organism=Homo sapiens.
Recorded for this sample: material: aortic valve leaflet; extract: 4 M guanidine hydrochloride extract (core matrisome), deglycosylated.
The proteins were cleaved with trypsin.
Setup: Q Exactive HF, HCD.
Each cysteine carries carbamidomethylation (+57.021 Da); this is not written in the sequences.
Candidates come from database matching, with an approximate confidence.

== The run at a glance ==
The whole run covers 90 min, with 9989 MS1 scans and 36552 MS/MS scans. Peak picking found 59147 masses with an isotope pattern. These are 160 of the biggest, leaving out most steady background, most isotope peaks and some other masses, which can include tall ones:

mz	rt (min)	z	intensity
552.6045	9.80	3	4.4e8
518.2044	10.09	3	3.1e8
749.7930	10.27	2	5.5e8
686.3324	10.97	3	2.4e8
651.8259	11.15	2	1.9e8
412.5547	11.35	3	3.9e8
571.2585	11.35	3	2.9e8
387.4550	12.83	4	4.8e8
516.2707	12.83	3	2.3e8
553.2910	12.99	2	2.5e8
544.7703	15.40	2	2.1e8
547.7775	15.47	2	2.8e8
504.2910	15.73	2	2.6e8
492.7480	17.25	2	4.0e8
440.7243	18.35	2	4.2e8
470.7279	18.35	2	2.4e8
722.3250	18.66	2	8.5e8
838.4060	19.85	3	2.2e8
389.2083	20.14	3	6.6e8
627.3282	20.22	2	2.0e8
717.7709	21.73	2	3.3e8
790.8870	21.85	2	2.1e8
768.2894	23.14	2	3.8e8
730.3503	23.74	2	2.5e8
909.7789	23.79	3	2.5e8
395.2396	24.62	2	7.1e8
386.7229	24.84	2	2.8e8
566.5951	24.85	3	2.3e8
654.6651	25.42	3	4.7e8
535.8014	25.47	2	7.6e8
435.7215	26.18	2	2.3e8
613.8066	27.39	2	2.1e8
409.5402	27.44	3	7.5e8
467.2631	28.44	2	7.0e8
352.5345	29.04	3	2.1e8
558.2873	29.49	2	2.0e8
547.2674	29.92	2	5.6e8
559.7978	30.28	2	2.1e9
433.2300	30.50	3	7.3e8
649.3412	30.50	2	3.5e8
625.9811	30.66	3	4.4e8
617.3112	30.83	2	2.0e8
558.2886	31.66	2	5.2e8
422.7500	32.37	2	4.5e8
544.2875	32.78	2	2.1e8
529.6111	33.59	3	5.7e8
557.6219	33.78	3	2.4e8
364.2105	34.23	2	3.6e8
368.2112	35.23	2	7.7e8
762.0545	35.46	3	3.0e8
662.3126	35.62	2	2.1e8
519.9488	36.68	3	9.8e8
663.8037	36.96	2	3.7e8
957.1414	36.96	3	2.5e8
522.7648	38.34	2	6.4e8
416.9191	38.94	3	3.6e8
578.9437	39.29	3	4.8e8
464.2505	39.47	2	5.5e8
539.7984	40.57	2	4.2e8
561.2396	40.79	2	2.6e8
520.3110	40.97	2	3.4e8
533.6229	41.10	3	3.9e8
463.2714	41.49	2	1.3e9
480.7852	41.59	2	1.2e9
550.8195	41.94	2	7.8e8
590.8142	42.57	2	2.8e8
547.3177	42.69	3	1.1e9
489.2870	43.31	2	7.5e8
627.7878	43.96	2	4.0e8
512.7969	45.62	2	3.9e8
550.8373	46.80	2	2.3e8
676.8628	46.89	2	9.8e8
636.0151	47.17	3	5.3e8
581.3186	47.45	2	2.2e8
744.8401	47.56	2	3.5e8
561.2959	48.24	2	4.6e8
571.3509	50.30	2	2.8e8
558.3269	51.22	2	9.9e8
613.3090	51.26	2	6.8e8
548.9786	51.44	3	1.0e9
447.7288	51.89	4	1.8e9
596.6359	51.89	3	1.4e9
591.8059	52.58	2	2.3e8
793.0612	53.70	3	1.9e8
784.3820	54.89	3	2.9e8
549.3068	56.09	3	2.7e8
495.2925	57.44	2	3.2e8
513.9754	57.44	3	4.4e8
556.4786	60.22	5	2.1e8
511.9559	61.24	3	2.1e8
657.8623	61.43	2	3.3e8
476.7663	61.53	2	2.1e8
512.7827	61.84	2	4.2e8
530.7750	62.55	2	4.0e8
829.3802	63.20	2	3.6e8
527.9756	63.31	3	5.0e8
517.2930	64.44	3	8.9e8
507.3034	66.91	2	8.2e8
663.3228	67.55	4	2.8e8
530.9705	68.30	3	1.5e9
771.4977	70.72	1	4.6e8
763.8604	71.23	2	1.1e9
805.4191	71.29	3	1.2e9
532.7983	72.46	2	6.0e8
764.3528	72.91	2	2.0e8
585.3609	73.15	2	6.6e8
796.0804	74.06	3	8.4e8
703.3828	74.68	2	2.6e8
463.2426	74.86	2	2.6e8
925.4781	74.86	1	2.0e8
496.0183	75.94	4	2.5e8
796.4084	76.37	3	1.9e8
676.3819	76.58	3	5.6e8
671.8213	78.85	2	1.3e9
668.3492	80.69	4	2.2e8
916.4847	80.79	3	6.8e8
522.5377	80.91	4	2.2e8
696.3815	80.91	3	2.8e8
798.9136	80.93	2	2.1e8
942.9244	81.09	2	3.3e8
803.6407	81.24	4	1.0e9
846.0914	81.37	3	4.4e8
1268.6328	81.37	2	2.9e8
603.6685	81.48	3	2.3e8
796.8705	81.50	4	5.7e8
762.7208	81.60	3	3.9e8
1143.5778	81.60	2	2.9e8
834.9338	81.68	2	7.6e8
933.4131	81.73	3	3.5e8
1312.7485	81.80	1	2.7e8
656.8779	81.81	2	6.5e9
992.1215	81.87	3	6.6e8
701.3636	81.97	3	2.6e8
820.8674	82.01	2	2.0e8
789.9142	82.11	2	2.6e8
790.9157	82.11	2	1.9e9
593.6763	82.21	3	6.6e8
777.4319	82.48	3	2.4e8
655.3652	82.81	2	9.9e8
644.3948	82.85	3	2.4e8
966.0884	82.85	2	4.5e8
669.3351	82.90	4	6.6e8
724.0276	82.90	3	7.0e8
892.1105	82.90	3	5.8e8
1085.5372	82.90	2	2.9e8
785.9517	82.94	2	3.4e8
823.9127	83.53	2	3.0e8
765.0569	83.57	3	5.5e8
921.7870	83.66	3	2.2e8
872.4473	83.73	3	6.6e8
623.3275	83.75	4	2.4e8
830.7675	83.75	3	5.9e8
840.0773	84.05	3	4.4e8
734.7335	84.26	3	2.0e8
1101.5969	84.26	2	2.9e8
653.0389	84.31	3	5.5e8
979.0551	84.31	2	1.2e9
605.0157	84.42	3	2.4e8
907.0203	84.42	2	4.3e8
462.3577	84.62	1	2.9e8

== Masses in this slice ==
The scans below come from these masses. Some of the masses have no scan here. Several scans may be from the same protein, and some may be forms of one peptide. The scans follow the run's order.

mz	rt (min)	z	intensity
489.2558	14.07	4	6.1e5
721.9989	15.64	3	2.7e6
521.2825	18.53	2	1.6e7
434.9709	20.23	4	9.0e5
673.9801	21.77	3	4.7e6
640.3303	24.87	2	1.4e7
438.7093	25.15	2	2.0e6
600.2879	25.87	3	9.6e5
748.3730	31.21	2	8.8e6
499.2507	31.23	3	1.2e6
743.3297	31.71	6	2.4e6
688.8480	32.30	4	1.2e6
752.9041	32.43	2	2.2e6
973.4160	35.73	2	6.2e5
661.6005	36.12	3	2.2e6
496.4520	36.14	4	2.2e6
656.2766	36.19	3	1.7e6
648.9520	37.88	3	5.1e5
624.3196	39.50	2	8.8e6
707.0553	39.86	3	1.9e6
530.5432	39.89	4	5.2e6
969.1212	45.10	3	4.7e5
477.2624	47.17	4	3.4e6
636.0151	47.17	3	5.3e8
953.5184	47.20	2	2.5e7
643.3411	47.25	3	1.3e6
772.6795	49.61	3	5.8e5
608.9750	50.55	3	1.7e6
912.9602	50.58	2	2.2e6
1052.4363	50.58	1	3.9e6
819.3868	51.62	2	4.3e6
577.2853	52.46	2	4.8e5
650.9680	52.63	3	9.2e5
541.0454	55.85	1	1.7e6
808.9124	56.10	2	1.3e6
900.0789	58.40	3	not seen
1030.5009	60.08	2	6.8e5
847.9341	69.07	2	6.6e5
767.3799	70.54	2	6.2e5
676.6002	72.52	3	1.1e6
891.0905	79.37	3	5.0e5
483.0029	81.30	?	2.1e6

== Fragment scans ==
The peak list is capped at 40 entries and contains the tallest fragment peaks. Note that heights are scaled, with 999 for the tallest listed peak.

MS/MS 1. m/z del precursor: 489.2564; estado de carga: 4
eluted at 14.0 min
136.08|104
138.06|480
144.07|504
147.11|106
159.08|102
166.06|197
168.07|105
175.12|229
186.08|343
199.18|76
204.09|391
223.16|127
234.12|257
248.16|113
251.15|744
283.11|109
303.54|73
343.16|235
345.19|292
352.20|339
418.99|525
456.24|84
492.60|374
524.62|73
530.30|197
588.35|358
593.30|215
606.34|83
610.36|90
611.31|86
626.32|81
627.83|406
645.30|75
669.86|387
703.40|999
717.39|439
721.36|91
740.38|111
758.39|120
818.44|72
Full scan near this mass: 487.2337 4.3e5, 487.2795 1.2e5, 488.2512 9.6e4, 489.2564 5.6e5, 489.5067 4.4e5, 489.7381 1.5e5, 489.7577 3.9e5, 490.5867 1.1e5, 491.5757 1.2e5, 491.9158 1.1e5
Sequence: LHTTSAFKPSSAITK, carrying O-linked sugar of composition HexNAc1Hex1 (+365.132 Da) at an undetermined site (90%)
Peak annotations:
138.06 → oxonium HexNAc fragment
144.07 → oxonium HexNAc fragment
147.11 → y1+
159.08 → internal SA
168.07 → oxonium HexNAc-2H2O
186.08 → oxonium HexNAc-H2O
204.09 → oxonium HexNAc
223.16 → a2+
248.16 → y2+
251.15 → b2+
343.16 → internal PSSA
352.20 → b3+
456.24 → internal PSSAI
492.60 → y14+++
530.30 → Y0+++
593.30 → b6-H2O+
606.34 → y6+
611.31 → b6+
669.86 → y13++
703.40 → y7+
740.38 → b7-H2O+
758.39 → b7+

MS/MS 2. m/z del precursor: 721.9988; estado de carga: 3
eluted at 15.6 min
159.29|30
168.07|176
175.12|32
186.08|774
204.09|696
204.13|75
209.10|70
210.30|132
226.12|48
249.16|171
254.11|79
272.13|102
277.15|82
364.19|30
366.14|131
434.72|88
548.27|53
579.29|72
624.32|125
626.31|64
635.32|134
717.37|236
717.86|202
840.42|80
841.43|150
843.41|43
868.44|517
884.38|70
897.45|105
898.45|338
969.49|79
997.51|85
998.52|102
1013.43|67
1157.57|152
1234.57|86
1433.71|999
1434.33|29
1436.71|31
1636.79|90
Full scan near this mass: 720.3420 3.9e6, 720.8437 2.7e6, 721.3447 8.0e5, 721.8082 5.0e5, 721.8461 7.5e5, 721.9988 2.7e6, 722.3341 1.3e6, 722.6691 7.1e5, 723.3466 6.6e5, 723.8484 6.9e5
Sequence: YLSTTPFPSQHR and O-linked sugar of composition HexNAc2Hex2 (+730.264 Da), position not fixed by the fragments (90%)
Peak annotations:
168.07 → oxonium HexNAc-2H2O
175.12 → y1+
186.08 → oxonium HexNAc-H2O
204.09 → oxonium HexNAc
249.16 → a2+
277.15 → b2+
364.19 → b3+
366.14 → oxonium HexHexNAc
434.72 → y7++
548.27 → b5-H2O+
579.29 → y10++
624.32 → y5+
717.37 → Y0++
868.44 → y7+
969.49 → y8+
1157.57 → y10+
1433.71 → Y0+
1636.79 → Y1+

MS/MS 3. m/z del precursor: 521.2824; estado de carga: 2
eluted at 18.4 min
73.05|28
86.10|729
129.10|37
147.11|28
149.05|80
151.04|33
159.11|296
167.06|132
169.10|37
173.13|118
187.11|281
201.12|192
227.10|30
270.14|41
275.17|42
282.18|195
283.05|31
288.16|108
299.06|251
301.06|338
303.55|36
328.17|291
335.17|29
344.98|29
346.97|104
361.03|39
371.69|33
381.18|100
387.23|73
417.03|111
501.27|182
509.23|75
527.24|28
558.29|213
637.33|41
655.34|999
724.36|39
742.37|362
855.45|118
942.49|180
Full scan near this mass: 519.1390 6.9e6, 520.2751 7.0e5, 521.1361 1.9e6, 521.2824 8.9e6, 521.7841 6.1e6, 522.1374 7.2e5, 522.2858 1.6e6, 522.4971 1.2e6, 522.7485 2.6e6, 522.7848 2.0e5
Sequence: VSLSPGPEQK (99%)
Peak annotations:
86.10 → immonium L/I
129.10 → y1-H2O+
147.11 → y1+
159.11 → a2+
169.10 → b2-H2O+
173.13 → internal SL-CO
187.11 → b2+
201.12 → internal SL
227.10 → internal PE
270.14 → internal SLS-H2O
275.17 → y2+
282.18 → b3-H2O+
288.16 → internal SLS
328.17 → y6++
371.69 → y7++
381.18 → internal PGPE
387.23 → b4+
501.27 → y4+
509.23 → internal PGPEQ
558.29 → y5+
637.33 → y6-H2O+
655.34 → y6+
724.36 → y7-H2O+
742.37 → y7+
942.49 → y9+

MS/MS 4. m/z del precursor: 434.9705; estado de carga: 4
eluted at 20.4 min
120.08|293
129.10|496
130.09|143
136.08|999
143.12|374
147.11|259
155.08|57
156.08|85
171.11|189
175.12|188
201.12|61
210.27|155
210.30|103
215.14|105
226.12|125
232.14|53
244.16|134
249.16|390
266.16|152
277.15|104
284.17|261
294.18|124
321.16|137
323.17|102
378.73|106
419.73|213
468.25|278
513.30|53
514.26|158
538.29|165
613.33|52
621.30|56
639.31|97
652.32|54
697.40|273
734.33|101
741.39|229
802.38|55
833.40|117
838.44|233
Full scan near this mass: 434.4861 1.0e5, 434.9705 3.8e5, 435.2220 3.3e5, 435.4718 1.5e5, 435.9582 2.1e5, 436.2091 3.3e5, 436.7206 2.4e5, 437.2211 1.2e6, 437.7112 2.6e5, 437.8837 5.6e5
Sequence: IDHSVSYPPGAVTEHK (99%)
Peak annotations:
129.10 → y1-H2O+
130.09 → y1-NH3+
136.08 → immonium Y
143.12 → internal AV-CO
147.11 → y1+
155.08 → internal PG
171.11 → internal AV
201.12 → a2+
226.12 → internal PGA
266.16 → y2-H2O+
284.17 → y2+
323.17 → internal PPGA
419.73 → y8++
468.25 → y9++
514.26 → y4+
613.33 → y5+
621.30 → b6-H2O+
639.31 → b6+
741.39 → y7+
802.38 → b7+
838.44 → y8+

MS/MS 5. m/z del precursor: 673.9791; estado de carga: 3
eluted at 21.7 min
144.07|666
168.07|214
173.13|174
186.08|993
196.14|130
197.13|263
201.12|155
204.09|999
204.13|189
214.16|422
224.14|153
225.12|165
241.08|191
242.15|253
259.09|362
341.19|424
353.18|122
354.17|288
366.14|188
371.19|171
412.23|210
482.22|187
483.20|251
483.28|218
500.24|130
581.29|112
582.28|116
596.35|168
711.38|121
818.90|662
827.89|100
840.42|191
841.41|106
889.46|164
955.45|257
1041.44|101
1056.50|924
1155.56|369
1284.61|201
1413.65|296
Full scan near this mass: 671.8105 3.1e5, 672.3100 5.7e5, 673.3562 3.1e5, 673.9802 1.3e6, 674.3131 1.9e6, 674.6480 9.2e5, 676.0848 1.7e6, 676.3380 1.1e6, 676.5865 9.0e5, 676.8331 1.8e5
Sequence: QLEEVT(O-HexNAc1Hex1)DEDIAAHGK (90%)
Peak annotations:
144.07 → oxonium HexNAc fragment
168.07 → oxonium HexNAc-2H2O
173.13 → internal VT-CO
186.08 → oxonium HexNAc-H2O
201.12 → internal VT
204.09 → oxonium HexNAc
204.13 → y2+
214.16 → a2+
224.14 → b2-H2O+
225.12 → b2-NH3+
241.08 → internal EE-H2O
242.15 → b2+
259.09 → internal EE
341.19 → y3+
353.18 → b3-H2O+
354.17 → b3-NH3+
366.14 → oxonium HexHexNAc
371.19 → b3+
412.23 → y4+
482.22 → b4-H2O+
500.24 → b4+
581.29 → b5-H2O+
582.28 → b5-NH3+
596.35 → y6+
711.38 → y7+
827.89 → Y0++
840.42 → y8+
955.45 → y9+
1041.44 → b9-H2O+
1056.50 → y10+
1155.56 → y11+
1284.61 → y12+
1413.65 → y13+

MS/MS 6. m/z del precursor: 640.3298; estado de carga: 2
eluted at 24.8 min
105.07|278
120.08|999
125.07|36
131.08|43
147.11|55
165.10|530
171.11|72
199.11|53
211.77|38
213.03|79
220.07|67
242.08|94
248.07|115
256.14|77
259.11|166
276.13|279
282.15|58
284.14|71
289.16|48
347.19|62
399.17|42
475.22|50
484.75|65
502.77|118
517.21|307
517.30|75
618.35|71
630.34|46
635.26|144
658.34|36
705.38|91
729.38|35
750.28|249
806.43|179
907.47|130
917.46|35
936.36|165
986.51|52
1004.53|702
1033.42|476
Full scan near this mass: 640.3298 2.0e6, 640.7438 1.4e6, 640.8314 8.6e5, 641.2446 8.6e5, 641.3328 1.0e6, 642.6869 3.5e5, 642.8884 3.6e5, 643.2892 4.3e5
Sequence: FQPTTSTGIAEK (99%)
Peak annotations:
120.08 → immonium F
147.11 → y1+
171.11 → internal GI
199.11 → internal PT
259.11 → b2-NH3+
276.13 → b2+
347.19 → y3+
502.77 → y10++
517.30 → y5+
618.35 → y6+
705.38 → y7+
806.43 → y8+
907.47 → y9+
1004.53 → y10+
Likely interfering peptide: SCPWDCGEGGR (2+, m/z 640.74): b2+ 248.07, y3+ 289.16, y5+ 475.22, y6+ 635.26, y7+ 750.28, y8+ 936.36, y9+ 1033.42

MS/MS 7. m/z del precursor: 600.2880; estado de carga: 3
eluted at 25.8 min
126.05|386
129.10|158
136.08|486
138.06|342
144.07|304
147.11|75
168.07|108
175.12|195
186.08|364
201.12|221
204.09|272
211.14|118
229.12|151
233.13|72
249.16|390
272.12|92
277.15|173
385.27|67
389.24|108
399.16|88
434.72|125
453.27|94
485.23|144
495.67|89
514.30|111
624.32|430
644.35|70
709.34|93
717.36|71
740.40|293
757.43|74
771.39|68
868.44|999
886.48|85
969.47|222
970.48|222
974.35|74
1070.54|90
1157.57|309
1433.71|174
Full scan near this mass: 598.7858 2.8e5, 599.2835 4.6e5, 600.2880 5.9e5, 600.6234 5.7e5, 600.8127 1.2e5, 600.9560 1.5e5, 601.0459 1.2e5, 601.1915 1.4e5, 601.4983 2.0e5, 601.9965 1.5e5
Sequence: YLSTTPFPSQHR + O-linked sugar of composition HexNAc1Hex1 (+365.132 Da) (site open) (90%)
Peak annotations:
136.08 → immonium Y
138.06 → oxonium HexNAc fragment
144.07 → oxonium HexNAc fragment
168.07 → oxonium HexNAc-2H2O
175.12 → y1+
186.08 → oxonium HexNAc-H2O
201.12 → internal LS
204.09 → oxonium HexNAc
249.16 → a2+
277.15 → b2+
434.72 → y7++
624.32 → y5+
717.36 → Y0++
771.39 → y6+
868.44 → y7+
1070.54 → y9+
1157.57 → y10+
1433.71 → Y0+

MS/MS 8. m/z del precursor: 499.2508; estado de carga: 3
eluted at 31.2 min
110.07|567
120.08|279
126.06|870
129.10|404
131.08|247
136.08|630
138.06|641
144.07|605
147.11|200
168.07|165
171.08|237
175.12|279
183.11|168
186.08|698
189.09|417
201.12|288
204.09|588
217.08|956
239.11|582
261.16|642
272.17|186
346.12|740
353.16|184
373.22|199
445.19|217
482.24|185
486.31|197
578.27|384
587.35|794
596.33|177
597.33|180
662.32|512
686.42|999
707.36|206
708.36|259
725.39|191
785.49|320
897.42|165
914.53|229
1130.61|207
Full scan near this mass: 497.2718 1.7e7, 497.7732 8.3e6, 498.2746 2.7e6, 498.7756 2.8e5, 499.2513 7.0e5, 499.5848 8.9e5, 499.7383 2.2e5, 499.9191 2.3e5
Sequence: TDEVVTLTPR, carrying O-linked sugar of composition HexNAc1Hex1 (+365.132 Da) at an undetermined site (90%)
Peak annotations:
138.06 → oxonium HexNAc fragment
144.07 → oxonium HexNAc fragment
168.07 → oxonium HexNAc-2H2O
175.12 → y1+
183.11 → internal VT-H2O
186.08 → oxonium HexNAc-H2O
189.09 → a2+
201.12 → internal VT
204.09 → oxonium HexNAc
217.08 → b2+
272.17 → y2+
346.12 → b3+
373.22 → y3+
445.19 → b4+
486.31 → y4+
587.35 → y5+
686.42 → y6+
785.49 → y7+
914.53 → y8+
1130.61 → Y0+

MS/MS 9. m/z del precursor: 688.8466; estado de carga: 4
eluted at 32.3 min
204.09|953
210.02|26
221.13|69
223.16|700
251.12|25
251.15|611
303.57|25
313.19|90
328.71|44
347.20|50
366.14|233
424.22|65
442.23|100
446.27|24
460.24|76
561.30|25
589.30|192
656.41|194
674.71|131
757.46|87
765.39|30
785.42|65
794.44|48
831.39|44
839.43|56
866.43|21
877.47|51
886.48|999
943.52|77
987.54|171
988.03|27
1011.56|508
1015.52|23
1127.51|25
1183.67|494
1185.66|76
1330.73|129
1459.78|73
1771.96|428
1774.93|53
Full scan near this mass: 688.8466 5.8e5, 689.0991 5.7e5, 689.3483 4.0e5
Sequence: HIPSKEFPVTETPLVTAR + O-linked sugar of composition HexNAc2Hex2 (+730.264 Da) (site open) (90%)
Peak annotations:
204.09 → oxonium HexNAc
223.16 → a2+
251.15 → b2+
313.19 → internal PSK
328.71 → y6++
347.20 → y3+
366.14 → oxonium HexHexNAc
442.23 → internal PSKE
446.27 → y4+
460.24 → b8-NH3++
589.30 → internal PSKEF
656.41 → y6+
674.71 → Y0+++
757.46 → y7+
794.44 → y14++
839.43 → b7+
877.47 → y16-H2O++
886.48 → y8+
987.54 → y9+
1011.56 → Y0++
1183.67 → y11+
1330.73 → y12+
1459.78 → y13+
1771.96 → y16+

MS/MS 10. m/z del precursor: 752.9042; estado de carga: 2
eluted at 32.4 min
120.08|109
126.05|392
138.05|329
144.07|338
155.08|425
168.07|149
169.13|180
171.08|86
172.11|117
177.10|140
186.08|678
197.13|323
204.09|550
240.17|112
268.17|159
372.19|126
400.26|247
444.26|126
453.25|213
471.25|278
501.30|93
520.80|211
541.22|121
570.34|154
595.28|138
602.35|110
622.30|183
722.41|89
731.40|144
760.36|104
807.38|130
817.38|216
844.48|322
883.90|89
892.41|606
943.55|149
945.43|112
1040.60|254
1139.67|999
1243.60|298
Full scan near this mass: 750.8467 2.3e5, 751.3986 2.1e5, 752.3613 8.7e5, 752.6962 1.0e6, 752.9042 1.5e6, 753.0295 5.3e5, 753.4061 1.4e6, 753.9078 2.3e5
Sequence: VPVLETTPVGK and O-linked sugar of composition HexNAc1Hex1 (+365.132 Da), position not fixed by the fragments (90%)
Peak annotations:
138.05 → oxonium HexNAc fragment
144.07 → oxonium HexNAc fragment
168.07 → oxonium HexNAc-2H2O
169.13 → a2+
186.08 → oxonium HexNAc-H2O
197.13 → b2+
204.09 → oxonium HexNAc
400.26 → y4+
501.30 → y5+
520.80 → y10++
570.34 → Y0++
602.35 → y6+
722.41 → b7-H2O+
731.40 → y7+
844.48 → y8+
943.55 → y9+
1040.60 → y10+
1139.67 → Y0+

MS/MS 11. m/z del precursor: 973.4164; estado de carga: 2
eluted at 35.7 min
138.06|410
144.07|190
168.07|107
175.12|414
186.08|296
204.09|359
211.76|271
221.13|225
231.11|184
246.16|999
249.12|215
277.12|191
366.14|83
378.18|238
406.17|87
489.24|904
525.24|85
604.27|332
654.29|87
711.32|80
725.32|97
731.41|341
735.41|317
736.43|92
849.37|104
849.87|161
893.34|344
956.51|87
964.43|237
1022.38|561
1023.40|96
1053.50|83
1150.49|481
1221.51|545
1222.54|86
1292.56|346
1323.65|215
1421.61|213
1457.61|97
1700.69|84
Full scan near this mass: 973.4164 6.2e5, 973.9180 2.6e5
Sequence: FTFEEAAKECEN(deam)QDAR (99%)
Peak annotations:
175.12 → y1+
221.13 → a2+
231.11 → b2-H2O+
246.16 → y2+
249.12 → b2+
277.12 → internal FE
378.18 → b3-H2O+
406.17 → internal FEE
489.24 → y4+
525.24 → b4+
604.27 → y5+
654.29 → b5+
711.32 → y12++
725.32 → b6+
849.37 → y14++
849.87 → y14++ isotope
893.34 → y7+
964.43 → parent-H2O++
1022.38 → y8+
1053.50 → b9+
1150.49 → y9+
1221.51 → y10+
1292.56 → y11+
1421.61 → y12+
1457.61 → b12+
1700.69 → b14+

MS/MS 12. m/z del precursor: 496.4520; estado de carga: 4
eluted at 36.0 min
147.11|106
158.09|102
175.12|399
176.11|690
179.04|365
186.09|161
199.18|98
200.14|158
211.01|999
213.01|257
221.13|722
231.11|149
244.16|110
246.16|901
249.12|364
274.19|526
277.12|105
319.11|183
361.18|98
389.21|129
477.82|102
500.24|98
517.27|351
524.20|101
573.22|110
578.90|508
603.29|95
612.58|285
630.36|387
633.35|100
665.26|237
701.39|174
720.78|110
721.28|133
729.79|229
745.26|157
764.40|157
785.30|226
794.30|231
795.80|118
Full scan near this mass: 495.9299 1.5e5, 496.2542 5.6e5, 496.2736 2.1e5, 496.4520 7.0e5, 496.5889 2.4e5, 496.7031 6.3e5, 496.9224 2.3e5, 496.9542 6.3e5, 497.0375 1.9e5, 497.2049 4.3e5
Against scan 11, this peptide measures about 36.96 Da heavier. Shared peaks include scan 11's b2+, y1+ and y2+. Shifted by that mass, divided by the ion's charge: scan 11's y12++ to 729.79.
Sequence: FTFEEAAKECENQDAR, carrying a calcium ion in place of two protons (+37.947 Da) at an undetermined site (90%)
Peak annotations:
158.09 → y1-NH3+
175.12 → y1+
200.14 → internal AK
221.13 → a2+
231.11 → b2-H2O+
246.16 → y2+
249.12 → b2+
277.12 → internal FE
361.18 → y3+
578.90 → y14+++
603.29 → y5+
612.58 → y15+++
665.26 → y11++
720.78 → y12-H2O++
721.28 → y12-NH3++
729.79 → y12++
785.30 → y13-H2O++
794.30 → y13++

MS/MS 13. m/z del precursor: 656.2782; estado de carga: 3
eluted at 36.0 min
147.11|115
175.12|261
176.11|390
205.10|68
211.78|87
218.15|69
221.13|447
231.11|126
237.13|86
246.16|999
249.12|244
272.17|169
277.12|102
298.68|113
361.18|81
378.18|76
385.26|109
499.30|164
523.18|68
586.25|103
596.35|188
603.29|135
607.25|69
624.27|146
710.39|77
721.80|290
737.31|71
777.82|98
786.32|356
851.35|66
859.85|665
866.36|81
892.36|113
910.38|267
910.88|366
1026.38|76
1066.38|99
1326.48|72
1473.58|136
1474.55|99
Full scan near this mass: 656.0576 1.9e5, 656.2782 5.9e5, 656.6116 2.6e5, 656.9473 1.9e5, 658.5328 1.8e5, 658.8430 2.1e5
Compared with scan 12, the neutral mass is about 15.97 Da lighter. Recurring here: that scan's b2+, y1+, y2+, y3+ and y5+. Moved by the same mass, divided by the ion's charge: scan 12's y12++ to 721.80, y13++ to 786.32, y15+++ to 607.25.
Sequence: FTFEEAAKECENQDAR plus a sodium ion in place of a proton (+21.982 Da), site not determined (90%)
Peak annotations:
175.12 → y1+
221.13 → a2+
231.11 → b2-H2O+
246.16 → y2+
249.12 → b2+
277.12 → internal FE
361.18 → y3+
378.18 → b3-H2O+
603.29 → y5+
607.25 → y15+++
721.80 → y12++
777.82 → y13-NH3++
786.32 → y13++
851.35 → y14-NH3++
859.85 → y14++
892.36 → y7+
910.38 → y15++
910.88 → y15++ isotope

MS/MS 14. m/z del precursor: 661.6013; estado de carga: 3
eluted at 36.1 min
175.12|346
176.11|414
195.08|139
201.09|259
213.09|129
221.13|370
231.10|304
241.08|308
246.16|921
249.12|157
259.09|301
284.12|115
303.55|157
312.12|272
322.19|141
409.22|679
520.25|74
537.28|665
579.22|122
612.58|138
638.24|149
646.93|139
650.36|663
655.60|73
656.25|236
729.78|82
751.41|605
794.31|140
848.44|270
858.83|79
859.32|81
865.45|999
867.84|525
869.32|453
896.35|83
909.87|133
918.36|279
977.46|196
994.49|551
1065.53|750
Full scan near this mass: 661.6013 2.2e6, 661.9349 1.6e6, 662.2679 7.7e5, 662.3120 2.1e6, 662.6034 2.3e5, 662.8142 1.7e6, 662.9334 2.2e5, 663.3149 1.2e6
Sequence: FTFEEAAKECENQDAR with a calcium ion in place of two protons (+37.947 Da); the site is not settled (40%)
Peak annotations:
175.12 → y1+
221.13 → a2+
246.16 → y2+
249.12 → b2+
612.58 → y15+++
655.60 → parent-H2O+++
656.25 → y11-H2O++
729.78 → y12++
794.31 → y13++
858.83 → y14-H2O++
859.32 → y14-NH3++
867.84 → y14++
869.32 → b14++
918.36 → y15++

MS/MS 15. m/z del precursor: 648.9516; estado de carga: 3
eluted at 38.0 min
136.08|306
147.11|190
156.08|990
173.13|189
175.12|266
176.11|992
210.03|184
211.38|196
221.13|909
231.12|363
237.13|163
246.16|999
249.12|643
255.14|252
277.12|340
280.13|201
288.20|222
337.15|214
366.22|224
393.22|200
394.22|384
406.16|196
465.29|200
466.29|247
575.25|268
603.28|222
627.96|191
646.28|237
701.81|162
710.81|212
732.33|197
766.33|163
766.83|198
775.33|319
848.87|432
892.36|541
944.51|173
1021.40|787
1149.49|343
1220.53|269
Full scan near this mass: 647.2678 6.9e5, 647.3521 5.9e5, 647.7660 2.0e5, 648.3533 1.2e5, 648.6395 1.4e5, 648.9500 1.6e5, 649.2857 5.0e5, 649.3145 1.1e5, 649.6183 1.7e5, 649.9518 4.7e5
Against scan 11, this peptide measures about 0.99 Da lighter. Shared peaks include that scan's b2+, y1+ and y2+. Shifted by that mass: scan 11's y5+ to 603.28, y7+ to 892.36, y8+ to 1021.40, y9+ to 1149.49, y10+ to 1220.53.
Sequence: FTFEEAAKECENQDAR (99%)
Peak annotations:
175.12 → y1+
221.13 → a2+
231.12 → b2-H2O+
246.16 → y2+
249.12 → b2+
277.12 → internal FE
575.25 → y9++
603.28 → y5+
646.28 → y11++
701.81 → y12-H2O++
710.81 → y12++
732.33 → y6+
766.33 → y13-H2O++
766.83 → y13-H2O++ isotope
775.33 → y13++
848.87 → y14++
892.36 → y7+
1021.40 → y8+
1149.49 → y9+
1220.53 → y10+

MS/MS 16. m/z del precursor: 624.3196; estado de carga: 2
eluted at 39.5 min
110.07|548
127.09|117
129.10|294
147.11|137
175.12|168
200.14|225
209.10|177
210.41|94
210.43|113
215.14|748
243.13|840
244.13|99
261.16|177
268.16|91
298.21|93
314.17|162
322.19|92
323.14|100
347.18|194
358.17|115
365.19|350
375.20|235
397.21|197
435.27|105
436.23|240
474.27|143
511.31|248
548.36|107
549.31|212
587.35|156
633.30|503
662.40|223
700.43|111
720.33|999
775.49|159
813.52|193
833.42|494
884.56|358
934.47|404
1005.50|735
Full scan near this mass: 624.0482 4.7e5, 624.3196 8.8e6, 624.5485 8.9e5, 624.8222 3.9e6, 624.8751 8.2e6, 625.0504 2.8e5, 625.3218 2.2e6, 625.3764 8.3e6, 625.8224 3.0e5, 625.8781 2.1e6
Sequence: LEATISPETMR (99%)
Peak annotations:
175.12 → y1+
215.14 → a2+
243.13 → b2+
314.17 → b3+
397.21 → b4-H2O+
633.30 → y5+
720.33 → y6+
833.42 → y7+
934.47 → y8+
1005.50 → y9+
Likely interfering peptide: NLHALILVNNK (2+, m/z 624.87): y1+ 147.11, y2+ 261.16, b3+ 365.19, y3+ 375.20, b4+ 436.23, y4+ 474.27, b5+ 549.31, y5+ 587.35, b6+ 662.40, y6+ 700.43, y7+ 813.52, y8+ 884.56

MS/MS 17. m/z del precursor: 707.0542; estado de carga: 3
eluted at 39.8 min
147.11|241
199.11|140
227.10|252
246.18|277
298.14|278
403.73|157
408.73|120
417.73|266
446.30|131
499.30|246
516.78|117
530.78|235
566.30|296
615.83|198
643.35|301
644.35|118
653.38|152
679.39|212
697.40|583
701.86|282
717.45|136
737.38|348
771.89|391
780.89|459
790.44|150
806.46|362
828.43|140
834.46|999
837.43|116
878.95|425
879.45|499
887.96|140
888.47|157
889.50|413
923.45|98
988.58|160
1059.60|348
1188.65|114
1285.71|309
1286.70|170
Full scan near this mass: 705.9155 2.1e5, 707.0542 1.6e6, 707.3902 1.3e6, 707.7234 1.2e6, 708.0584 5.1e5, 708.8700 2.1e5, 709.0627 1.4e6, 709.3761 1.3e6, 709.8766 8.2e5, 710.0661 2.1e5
Sequence: GRVSVPTHPEAVGDASLTVVK (99%)
Peak annotations:
147.11 → y1+
199.11 → internal PT
227.10 → internal PE
246.18 → y2+
298.14 → internal PEA
408.73 → b8-H2O++
417.73 → b8++
446.30 → y4+
499.30 → b5+
530.78 → b10++
566.30 → b11++
615.83 → b12++
643.35 → y13++
644.35 → b13++
679.39 → b7-H2O+
697.40 → b7+
701.86 → b14++
717.45 → y7+
737.38 → b15++
771.89 → b16-H2O++
780.89 → b16++
806.46 → a8+
828.43 → b17-H2O++
834.46 → b8+
837.43 → b17++
878.95 → b18-H2O++
879.45 → b18-NH3++
887.96 → b18++
889.50 → y9+
988.58 → y10+
1059.60 → y11+
1188.65 → y12+
1285.71 → y13+

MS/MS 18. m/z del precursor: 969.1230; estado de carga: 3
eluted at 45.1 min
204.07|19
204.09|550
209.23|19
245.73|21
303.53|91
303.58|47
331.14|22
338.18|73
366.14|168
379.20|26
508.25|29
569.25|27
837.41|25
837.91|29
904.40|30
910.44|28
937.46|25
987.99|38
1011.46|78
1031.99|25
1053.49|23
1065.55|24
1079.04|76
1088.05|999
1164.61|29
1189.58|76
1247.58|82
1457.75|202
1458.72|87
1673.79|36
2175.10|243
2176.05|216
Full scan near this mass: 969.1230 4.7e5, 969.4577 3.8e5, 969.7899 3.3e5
Sequence: LSTSLSEPIHVTESSVEMTK and O-linked sugar of composition HexNAc2Hex2 (+730.264 Da), position not fixed by the fragments (90%)
Peak annotations:
204.09 → oxonium HexNAc
338.18 → internal HVT
366.14 → oxonium HexHexNAc
379.20 → y3+
508.25 → y4+
837.41 → y15++
837.91 → y15++ isotope
910.44 → y8+
937.46 → y17++
987.99 → y18++
1011.46 → y9+
1065.55 → b10+
1088.05 → Y0++
1164.61 → b11+
1189.58 → Y1++
1247.58 → y11+
1457.75 → y13+
1673.79 → y15+
2175.10 → Y0+

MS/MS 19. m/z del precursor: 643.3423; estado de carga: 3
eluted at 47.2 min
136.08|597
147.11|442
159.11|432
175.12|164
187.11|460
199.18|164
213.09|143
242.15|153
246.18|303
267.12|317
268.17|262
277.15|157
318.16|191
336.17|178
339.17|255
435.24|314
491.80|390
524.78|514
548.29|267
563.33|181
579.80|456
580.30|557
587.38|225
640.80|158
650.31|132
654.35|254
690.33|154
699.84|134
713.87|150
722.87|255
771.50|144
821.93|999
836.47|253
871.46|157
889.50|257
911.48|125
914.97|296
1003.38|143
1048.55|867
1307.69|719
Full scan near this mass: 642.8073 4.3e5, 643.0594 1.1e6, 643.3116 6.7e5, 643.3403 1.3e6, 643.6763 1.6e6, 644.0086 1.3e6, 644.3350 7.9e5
Sequence: VSVPTHPEAVGDASLTVVK plus a sodium ion in place of a proton (+21.982 Da), site not determined (40%)
Peak annotations:
147.11 → y1+
159.11 → a2+
187.11 → b2+
246.18 → y2+
268.17 → b3-H2O+
318.16 → internal PTH-H2O
336.17 → internal PTH
548.29 → y16+++
654.35 → y13++
713.87 → y14-H2O++
722.87 → y14++
821.93 → y16++
871.46 → y17++
911.48 → y9+
914.97 → y18++
1307.69 → y13+

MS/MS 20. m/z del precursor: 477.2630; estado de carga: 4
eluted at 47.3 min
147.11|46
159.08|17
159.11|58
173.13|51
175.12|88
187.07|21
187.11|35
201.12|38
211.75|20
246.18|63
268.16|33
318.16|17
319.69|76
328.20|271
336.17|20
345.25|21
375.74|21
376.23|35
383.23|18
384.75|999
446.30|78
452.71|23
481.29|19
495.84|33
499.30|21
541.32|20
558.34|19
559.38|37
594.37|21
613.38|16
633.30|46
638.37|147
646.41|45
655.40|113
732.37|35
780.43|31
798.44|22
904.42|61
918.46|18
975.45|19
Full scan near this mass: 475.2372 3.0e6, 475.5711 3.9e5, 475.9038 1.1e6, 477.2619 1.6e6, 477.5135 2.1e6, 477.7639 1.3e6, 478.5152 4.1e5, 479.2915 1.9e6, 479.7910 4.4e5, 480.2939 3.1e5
Against scan 17, the neutral mass is about 213.12 Da lighter. Shared peaks include scan 17's y1+, y2+ and y4+.
Sequence: VSVPTHPEAVGDASLTVVK (99%)
Peak annotations:
147.11 → y1+
159.11 → a2+
173.13 → y3++
187.11 → b2+
246.18 → y2+
268.16 → b3-H2O+
345.25 → y3+
383.23 → b4+
446.30 → y4+
559.38 → y5+
646.41 → y6+
918.46 → b9+

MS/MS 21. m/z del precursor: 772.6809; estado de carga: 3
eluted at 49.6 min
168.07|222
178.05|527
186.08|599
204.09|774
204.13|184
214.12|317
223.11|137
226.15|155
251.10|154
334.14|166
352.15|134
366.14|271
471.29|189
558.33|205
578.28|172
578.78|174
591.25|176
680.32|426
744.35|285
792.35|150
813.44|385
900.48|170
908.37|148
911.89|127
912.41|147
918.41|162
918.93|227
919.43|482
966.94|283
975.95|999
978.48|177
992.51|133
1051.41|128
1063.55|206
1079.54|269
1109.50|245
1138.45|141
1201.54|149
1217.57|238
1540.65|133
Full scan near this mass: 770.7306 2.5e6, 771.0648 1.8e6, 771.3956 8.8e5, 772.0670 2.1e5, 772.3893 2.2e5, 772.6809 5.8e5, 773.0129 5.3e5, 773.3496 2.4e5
Sequence: KPWDMDDYSPSASGPLGK plus O-linked sugar of composition HexNAc1Hex1 (+365.132 Da), site not determined (90%)
Peak annotations:
168.07 → oxonium HexNAc-2H2O
186.08 → oxonium HexNAc-H2O
204.09 → oxonium HexNAc
204.13 → y2+
223.11 → internal YS-CO
226.15 → b2+
251.10 → internal YS
366.14 → oxonium HexHexNAc
471.29 → y5+
558.33 → y6+
813.44 → y9+
900.48 → y10+
911.89 → y17++
975.95 → Y0++
1051.41 → b8+
1063.55 → y11+
1138.45 → b9+

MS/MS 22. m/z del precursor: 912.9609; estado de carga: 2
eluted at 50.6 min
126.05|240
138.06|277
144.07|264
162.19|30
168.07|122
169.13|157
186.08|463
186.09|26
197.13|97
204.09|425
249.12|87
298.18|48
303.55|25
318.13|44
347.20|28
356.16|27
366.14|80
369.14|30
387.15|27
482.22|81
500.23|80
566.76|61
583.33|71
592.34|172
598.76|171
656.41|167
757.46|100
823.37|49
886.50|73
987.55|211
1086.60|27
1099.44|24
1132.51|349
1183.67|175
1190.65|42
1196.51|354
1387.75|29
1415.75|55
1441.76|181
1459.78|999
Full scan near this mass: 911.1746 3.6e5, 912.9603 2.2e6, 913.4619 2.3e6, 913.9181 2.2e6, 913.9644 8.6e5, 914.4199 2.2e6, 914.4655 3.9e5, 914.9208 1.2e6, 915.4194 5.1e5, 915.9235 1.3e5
Sequence: EFPVTETPLVTAR, carrying O-linked sugar of composition HexNAc1Hex1 (+365.132 Da) at an undetermined site (90%)
Peak annotations:
138.06 → oxonium HexNAc fragment
144.07 → oxonium HexNAc fragment
168.07 → oxonium HexNAc-2H2O
169.13 → internal PV-CO
186.08 → oxonium HexNAc-H2O
197.13 → internal PV
204.09 → oxonium HexNAc
249.12 → a2+
298.18 → internal PVT
347.20 → y3+
356.16 → b3-H2O+
366.14 → oxonium HexHexNAc
583.33 → y11-H2O++
592.34 → y11++
656.41 → y6+
757.46 → y7+
886.50 → y8+
987.55 → y9+
1086.60 → y10+
1183.67 → y11+
1459.78 → Y0+

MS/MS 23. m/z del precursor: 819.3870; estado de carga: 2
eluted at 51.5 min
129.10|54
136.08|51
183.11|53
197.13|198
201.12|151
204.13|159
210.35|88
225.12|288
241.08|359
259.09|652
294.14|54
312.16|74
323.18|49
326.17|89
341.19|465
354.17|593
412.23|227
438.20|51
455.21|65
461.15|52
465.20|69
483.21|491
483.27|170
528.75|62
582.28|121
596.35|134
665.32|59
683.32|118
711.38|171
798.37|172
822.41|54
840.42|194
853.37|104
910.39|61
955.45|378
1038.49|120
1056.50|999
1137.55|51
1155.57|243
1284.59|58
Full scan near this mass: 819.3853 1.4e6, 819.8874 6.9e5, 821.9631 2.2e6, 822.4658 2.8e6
Sequence: (pyro)-QLEEVTDEDIAAHGK (99%)
Peak annotations:
129.10 → y1-H2O+
183.11 → internal VT-H2O
197.13 → a2+
201.12 → internal VT
204.13 → y2+
225.12 → b2+
241.08 → internal EE-H2O
259.09 → internal EE
323.18 → y3-H2O+
326.17 → a3+
341.19 → y3+
354.17 → b3+
412.23 → y4+
455.21 → a4+
461.15 → internal TDED
465.20 → b4-H2O+
483.21 → b4+
483.27 → y5+
528.75 → y10++
582.28 → b5+
596.35 → y6+
665.32 → b6-H2O+
683.32 → b6+
711.38 → y7+
822.41 → y8-H2O+
840.42 → y8+
955.45 → y9+
1038.49 → y10-H2O+
1056.50 → y10+
1137.55 → y11-H2O+
1155.57 → y11+

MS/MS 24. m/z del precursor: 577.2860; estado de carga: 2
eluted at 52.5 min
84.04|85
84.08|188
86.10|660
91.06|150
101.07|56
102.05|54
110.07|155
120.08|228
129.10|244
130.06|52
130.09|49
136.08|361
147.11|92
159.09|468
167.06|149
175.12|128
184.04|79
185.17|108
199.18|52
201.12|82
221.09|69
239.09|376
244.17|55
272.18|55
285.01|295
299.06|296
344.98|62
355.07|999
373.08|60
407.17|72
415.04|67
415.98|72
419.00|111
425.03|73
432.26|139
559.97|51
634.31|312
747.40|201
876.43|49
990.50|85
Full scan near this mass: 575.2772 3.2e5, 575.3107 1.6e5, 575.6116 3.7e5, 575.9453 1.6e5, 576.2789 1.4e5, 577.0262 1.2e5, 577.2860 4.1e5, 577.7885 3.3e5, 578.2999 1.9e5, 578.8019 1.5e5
Sequence: YGWLSDASVR (99%)
Peak annotations:
86.10 → immonium L/I
136.08 → immonium Y
159.09 → immonium W
175.12 → y1+
407.17 → b3+
432.26 → y4+
634.31 → y6+
747.40 → y7+
990.50 → y9+

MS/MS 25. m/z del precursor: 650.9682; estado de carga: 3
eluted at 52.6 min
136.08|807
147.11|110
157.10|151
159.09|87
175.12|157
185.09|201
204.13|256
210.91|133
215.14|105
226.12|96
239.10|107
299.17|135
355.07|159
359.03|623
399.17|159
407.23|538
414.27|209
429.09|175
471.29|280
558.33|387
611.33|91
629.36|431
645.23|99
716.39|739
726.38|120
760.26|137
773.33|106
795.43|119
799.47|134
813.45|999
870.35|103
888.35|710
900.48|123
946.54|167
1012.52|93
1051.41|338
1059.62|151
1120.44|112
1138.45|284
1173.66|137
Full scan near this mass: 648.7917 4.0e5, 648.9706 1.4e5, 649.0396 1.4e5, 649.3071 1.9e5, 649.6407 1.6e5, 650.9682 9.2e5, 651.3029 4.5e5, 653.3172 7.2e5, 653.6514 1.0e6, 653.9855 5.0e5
Sequence: KPWDMDDYSPSASGPLGK (99%)
Peak annotations:
136.08 → immonium Y
147.11 → y1+
157.10 → internal SP-CO
159.09 → immonium W
185.09 → internal SP
204.13 → y2+
399.17 → internal PWD
407.23 → y9++
414.27 → y4+
471.29 → y5+
558.33 → y6+
629.36 → y7+
645.23 → internal PWDMD
716.39 → y8+
760.26 → internal PWDMDD
773.33 → b6+
795.43 → y9-H2O+
813.45 → y9+
870.35 → b7-H2O+
888.35 → b7+
900.48 → y10+
1051.41 → b8+
1120.44 → b9-H2O+
1138.45 → b9+

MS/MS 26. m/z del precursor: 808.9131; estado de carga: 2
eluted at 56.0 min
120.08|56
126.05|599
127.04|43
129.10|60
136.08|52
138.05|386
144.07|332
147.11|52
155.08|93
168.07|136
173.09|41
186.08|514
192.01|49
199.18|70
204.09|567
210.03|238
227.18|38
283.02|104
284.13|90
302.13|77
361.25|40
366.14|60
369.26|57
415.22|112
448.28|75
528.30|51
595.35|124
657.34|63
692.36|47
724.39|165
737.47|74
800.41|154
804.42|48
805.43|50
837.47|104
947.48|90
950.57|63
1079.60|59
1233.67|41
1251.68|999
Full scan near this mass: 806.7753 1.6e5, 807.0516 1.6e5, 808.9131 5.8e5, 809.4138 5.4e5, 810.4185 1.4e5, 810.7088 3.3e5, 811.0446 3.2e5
Sequence: ATELIEFSTIK, carrying O-linked sugar of composition HexNAc1Hex1 (+365.132 Da) at an undetermined site (90%)
Peak annotations:
120.08 → immonium F
129.10 → y1-H2O+
138.05 → oxonium HexNAc fragment
144.07 → oxonium HexNAc fragment
147.11 → y1+
155.08 → b2-H2O+
168.07 → oxonium HexNAc-2H2O
173.09 → b2+
186.08 → oxonium HexNAc-H2O
199.18 → internal LI-CO
204.09 → oxonium HexNAc
227.18 → internal LI
284.13 → b3-H2O+
302.13 → b3+
361.25 → y3+
366.14 → oxonium HexHexNAc
415.22 → b4+
448.28 → y4+
528.30 → b5+
595.35 → y5+
657.34 → b6+
724.39 → y6+
804.42 → b7+
837.47 → y7+
950.57 → y8+
1079.60 → y9+
1251.68 → Y0+

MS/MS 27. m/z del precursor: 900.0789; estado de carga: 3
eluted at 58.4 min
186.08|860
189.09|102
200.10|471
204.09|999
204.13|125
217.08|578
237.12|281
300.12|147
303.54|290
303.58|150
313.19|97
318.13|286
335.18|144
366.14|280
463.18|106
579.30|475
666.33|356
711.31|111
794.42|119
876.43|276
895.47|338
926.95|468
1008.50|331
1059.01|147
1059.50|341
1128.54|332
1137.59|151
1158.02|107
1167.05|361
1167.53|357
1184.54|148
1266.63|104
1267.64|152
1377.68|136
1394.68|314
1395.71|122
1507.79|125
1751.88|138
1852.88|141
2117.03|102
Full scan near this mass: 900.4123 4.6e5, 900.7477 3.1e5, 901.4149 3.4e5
Sequence: TDTYTDEIQEEITKSPFMGK plus O-linked sugar of composition HexNAc1Hex1 (+365.132 Da), site not determined (90%)
Peak annotations:
186.08 → oxonium HexNAc-H2O
189.09 → a2+
204.09 → oxonium HexNAc
204.13 → y2+
217.08 → b2+
300.12 → b3-H2O+
313.19 → internal KSP
318.13 → b3+
335.18 → y3+
366.14 → oxonium HexHexNAc
463.18 → b4-H2O+
579.30 → y5+
666.33 → y6+
794.42 → y7+
876.43 → y15++
895.47 → y8+
926.95 → y16++
1008.50 → y17++
1059.01 → y18++
1137.59 → y10+
1167.05 → Y0++
1266.63 → y11+
1377.68 → y12-NH3+
1394.68 → y12+
1507.79 → y13+
1751.88 → y15+
1852.88 → y16+
2117.03 → y18+

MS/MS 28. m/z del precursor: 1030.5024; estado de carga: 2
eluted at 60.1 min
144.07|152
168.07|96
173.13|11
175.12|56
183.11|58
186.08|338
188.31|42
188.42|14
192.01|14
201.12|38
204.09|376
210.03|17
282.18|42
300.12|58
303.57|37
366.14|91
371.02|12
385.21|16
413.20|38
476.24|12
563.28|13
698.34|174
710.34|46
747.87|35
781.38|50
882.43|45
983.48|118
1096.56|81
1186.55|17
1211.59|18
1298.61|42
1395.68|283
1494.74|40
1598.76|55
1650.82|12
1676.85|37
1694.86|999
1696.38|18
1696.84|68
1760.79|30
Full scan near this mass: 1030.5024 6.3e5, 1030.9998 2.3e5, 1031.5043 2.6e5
Sequence: VTVPSDITTAFSSVDR + O-linked sugar of composition HexNAc1Hex1 (+365.132 Da) (site open) (90%)
Peak annotations:
144.07 → oxonium HexNAc fragment
168.07 → oxonium HexNAc-2H2O
173.13 → a2+
175.12 → y1+
183.11 → b2-H2O+
186.08 → oxonium HexNAc-H2O
201.12 → b2+
204.09 → oxonium HexNAc
282.18 → b3-H2O+
366.14 → oxonium HexHexNAc
385.21 → internal TVPS
413.20 → internal PSDI
476.24 → y4+
563.28 → y5+
698.34 → y13++
710.34 → y6+
747.87 → y14++
781.38 → y7+
882.43 → y8+
983.48 → y9+
1096.56 → y10+
1211.59 → y11+
1298.61 → y12+
1395.68 → y13+
1494.74 → y14+
1694.86 → Y0+

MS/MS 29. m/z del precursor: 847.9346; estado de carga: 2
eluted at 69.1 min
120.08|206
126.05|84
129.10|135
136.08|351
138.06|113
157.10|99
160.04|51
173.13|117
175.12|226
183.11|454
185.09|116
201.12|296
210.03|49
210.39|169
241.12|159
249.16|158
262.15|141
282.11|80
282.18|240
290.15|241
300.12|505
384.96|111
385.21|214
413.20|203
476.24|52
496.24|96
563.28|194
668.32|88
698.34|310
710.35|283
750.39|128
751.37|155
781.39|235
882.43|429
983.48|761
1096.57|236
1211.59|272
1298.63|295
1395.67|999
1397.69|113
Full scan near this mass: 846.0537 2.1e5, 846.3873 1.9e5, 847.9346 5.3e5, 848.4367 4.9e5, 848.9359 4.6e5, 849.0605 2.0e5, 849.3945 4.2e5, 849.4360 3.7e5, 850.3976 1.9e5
Sequence: VTVPSDITTAFSSVDR (99%)
Peak annotations:
120.08 → immonium F
157.10 → internal PS-CO
173.13 → a2+
175.12 → y1+
183.11 → b2-H2O+
185.09 → internal PS
201.12 → b2+
282.11 → internal PSD-H2O
282.18 → b3-H2O+
290.15 → y2+
300.12 → internal PSD
385.21 → internal TVPS
413.20 → internal PSDI
476.24 → y4+
563.28 → y5+
698.34 → y13++
710.35 → y6+
781.39 → y7+
882.43 → y8+
983.48 → y9+
1096.57 → y10+
1211.59 → y11+
1298.63 → y12+
1395.67 → y13+

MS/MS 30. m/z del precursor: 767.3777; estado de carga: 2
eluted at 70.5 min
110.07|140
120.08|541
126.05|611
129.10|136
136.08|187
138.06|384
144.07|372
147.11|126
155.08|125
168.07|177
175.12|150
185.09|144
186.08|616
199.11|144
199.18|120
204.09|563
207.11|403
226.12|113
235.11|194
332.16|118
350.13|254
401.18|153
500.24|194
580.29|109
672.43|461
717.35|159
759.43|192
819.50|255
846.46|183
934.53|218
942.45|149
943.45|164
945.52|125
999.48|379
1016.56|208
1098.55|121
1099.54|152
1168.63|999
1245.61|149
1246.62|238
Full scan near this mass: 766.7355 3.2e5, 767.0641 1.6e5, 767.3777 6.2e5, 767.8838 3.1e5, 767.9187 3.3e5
Sequence: SFDFPTLITK + O-linked sugar of composition HexNAc1Hex1 (+365.132 Da) (site open) (90%)
Peak annotations:
120.08 → immonium F
129.10 → y1-H2O+
138.06 → oxonium HexNAc fragment
144.07 → oxonium HexNAc fragment
147.11 → y1+
168.07 → oxonium HexNAc-2H2O
186.08 → oxonium HexNAc-H2O
199.11 → internal PT
204.09 → oxonium HexNAc
207.11 → a2+
235.11 → b2+
350.13 → b3+
672.43 → y6+
819.50 → y7+
934.53 → y8+
1168.63 → Y0+

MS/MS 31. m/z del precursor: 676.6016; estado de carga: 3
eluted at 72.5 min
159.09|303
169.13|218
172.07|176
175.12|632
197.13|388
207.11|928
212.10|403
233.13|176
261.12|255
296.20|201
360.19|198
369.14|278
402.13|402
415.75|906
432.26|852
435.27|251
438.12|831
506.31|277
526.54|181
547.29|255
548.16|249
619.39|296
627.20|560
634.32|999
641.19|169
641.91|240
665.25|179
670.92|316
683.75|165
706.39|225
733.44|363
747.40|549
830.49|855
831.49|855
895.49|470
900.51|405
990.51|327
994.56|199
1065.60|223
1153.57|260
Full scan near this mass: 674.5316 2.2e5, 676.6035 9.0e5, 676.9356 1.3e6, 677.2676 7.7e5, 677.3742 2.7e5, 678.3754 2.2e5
Compared with scan 24, the neutral mass is about 874.23 Da heavier. The peaks in common include that scan's y1+, y4+, y6+, y7+ and y9+.
Sequence: NGFDQCDYGWLSDASVR with a calcium ion in place of two protons (+37.947 Da) (unlocalised) (90%)
Peak annotations:
159.09 → immonium W
172.07 → b2+
175.12 → y1+
432.26 → y4+
547.29 → y5+
634.32 → y6+
670.92 → parent-NH3+++
747.40 → y7+
990.51 → y9+
1153.57 → y10+

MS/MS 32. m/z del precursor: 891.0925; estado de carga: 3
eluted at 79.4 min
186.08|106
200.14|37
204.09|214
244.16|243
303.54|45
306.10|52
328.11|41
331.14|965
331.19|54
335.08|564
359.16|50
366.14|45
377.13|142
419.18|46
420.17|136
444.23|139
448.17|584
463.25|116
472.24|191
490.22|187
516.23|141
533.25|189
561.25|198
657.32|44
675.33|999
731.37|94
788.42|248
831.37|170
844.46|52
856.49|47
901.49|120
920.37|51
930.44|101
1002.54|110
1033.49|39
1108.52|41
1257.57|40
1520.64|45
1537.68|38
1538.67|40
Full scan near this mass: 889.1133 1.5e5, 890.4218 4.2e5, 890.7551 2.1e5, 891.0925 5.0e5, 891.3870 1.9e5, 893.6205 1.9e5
Sequence: DKDIPSFTEDGADEFTLIPDSTQK with an M+2 precursor (90%)
Peak annotations:
359.16 → b3+
463.25 → y4+
472.24 → b4+
561.25 → y5-NH3+
657.32 → y6-H2O+
675.33 → y6+
788.42 → y7+
901.49 → y8+
1002.54 → y9+
1033.49 → b9+
1520.64 → b14+

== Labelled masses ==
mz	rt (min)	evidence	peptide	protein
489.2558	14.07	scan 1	LHTTSAFKPSSAITK, carrying O-linked sugar of composition HexNAc1Hex1 (+365.132 Da) at an undetermined site	VCAN
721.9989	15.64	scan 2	YLSTTPFPSQHR and O-linked sugar of composition HexNAc2Hex2 (+730.264 Da), position not fixed by the fragments	VCAN
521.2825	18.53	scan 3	VSLSPGPEQK	VCAN
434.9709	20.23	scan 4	IDHSVSYPPGAVTEHK	VCAN
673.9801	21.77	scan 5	QLEEVT(O-HexNAc1Hex1)DEDIAAHGK	VCAN
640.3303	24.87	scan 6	FQPTTSTGIAEK	VCAN
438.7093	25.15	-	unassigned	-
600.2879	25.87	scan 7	YLSTTPFPSQHR and O-linked sugar of composition HexNAc1Hex1 (+365.132 Da), position not fixed by the fragments	VCAN
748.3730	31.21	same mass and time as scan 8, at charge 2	TDEVVTLTPR + O-linked sugar of composition HexNAc1Hex1 (+365.132 Da) (site open)	VCAN
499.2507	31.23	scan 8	TDEVVTLTPR + O-linked sugar of composition HexNAc1Hex1 (+365.132 Da) (site open)	VCAN
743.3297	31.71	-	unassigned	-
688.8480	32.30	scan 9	HIPSKEFPVTETPLVTAR with O-linked sugar of composition HexNAc2Hex2 (+730.264 Da); the site is not settled	VCAN
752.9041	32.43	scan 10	VPVLETTPVGK with O-linked sugar of composition HexNAc1Hex1 (+365.132 Da) (unlocalised)	VCAN
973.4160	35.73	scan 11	FTFEEAAKECEN(deam)QDAR	VCAN
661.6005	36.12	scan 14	FTFEEAAKECENQDAR with a calcium ion in place of two protons (+37.947 Da); the site is not settled (only a guess)	VCAN, if the peptide is right
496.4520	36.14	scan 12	FTFEEAAKECENQDAR, carrying a calcium ion in place of two protons (+37.947 Da) at an undetermined site	VCAN
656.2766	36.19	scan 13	FTFEEAAKECENQDAR with a sodium ion in place of a proton (+21.982 Da) (unlocalised)	VCAN
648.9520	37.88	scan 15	FTFEEAAKECENQDAR	VCAN
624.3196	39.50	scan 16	LEATISPETMR	VCAN
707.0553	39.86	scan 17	GRVSVPTHPEAVGDASLTVVK	VCAN
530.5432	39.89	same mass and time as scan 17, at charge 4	GRVSVPTHPEAVGDASLTVVK	VCAN
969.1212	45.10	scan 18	LSTSLSEPIHVTESSVEMTK and O-linked sugar of composition HexNAc2Hex2 (+730.264 Da), position not fixed by the fragments	VCAN
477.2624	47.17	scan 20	VSVPTHPEAVGDASLTVVK	VCAN
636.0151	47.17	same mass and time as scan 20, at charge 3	VSVPTHPEAVGDASLTVVK	VCAN
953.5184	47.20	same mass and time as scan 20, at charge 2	VSVPTHPEAVGDASLTVVK	VCAN
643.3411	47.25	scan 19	VSVPTHPEAVGDASLTVVK and a sodium ion in place of a proton (+21.982 Da), position not fixed by the fragments (only a guess)	VCAN, if the peptide is right
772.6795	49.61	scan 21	KPWDMDDYSPSASGPLGK with O-linked sugar of composition HexNAc1Hex1 (+365.132 Da); the site is not settled	VCAN
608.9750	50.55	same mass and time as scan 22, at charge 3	EFPVTETPLVTAR with O-linked sugar of composition HexNAc1Hex1 (+365.132 Da); the site is not settled	VCAN
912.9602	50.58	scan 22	EFPVTETPLVTAR, carrying O-linked sugar of composition HexNAc1Hex1 (+365.132 Da) at an undetermined site	VCAN
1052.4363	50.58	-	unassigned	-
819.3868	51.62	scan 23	(pyro)-QLEEVTDEDIAAHGK	VCAN
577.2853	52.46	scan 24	YGWLSDASVR	VCAN
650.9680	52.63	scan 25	KPWDMDDYSPSASGPLGK	VCAN
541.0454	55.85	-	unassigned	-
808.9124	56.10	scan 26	ATELIEFSTIK with O-linked sugar of composition HexNAc1Hex1 (+365.132 Da); the site is not settled	VCAN
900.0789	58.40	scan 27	TDTYTDEIQEEITKSPFMGK with O-linked sugar of composition HexNAc1Hex1 (+365.132 Da); the site is not settled	VCAN
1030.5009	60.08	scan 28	VTVPSDITTAFSSVDR, carrying O-linked sugar of composition HexNAc1Hex1 (+365.132 Da) at an undetermined site	VCAN
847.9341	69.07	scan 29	VTVPSDITTAFSSVDR	VCAN
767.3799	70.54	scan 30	SFDFPTLITK + O-linked sugar of composition HexNAc1Hex1 (+365.132 Da) (site open)	VCAN
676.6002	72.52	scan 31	NGFDQCDYGWLSDASVR + a calcium ion in place of two protons (+37.947 Da) (site open)	VCAN
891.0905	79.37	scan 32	DKDIPSFTEDGADEFTLIPDSTQK with an M+2 precursor	VCAN
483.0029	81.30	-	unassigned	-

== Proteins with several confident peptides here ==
- Scans 1, 2, 3, 4, 5, 6, 7, 8, 9, 10, 11, 12, 13, 15, 16, 17, 18, 20, 21, 22, 23, 24, 25, 26, 27, 28, 29, 30, 31 and 32: 23 peptides of Versican core protein (VCAN, P13611). These scans cover residues 99-119, 261-276, 289-305, 432-449, 507-524, 639-650, 696-715, 726-755, 840-878, 883-894, 1012-1022, 1087-1113, 1116-1125, 1130-1139 and 1190-1231 of its 3396 residues. Scans 14 and 19 may belong here too.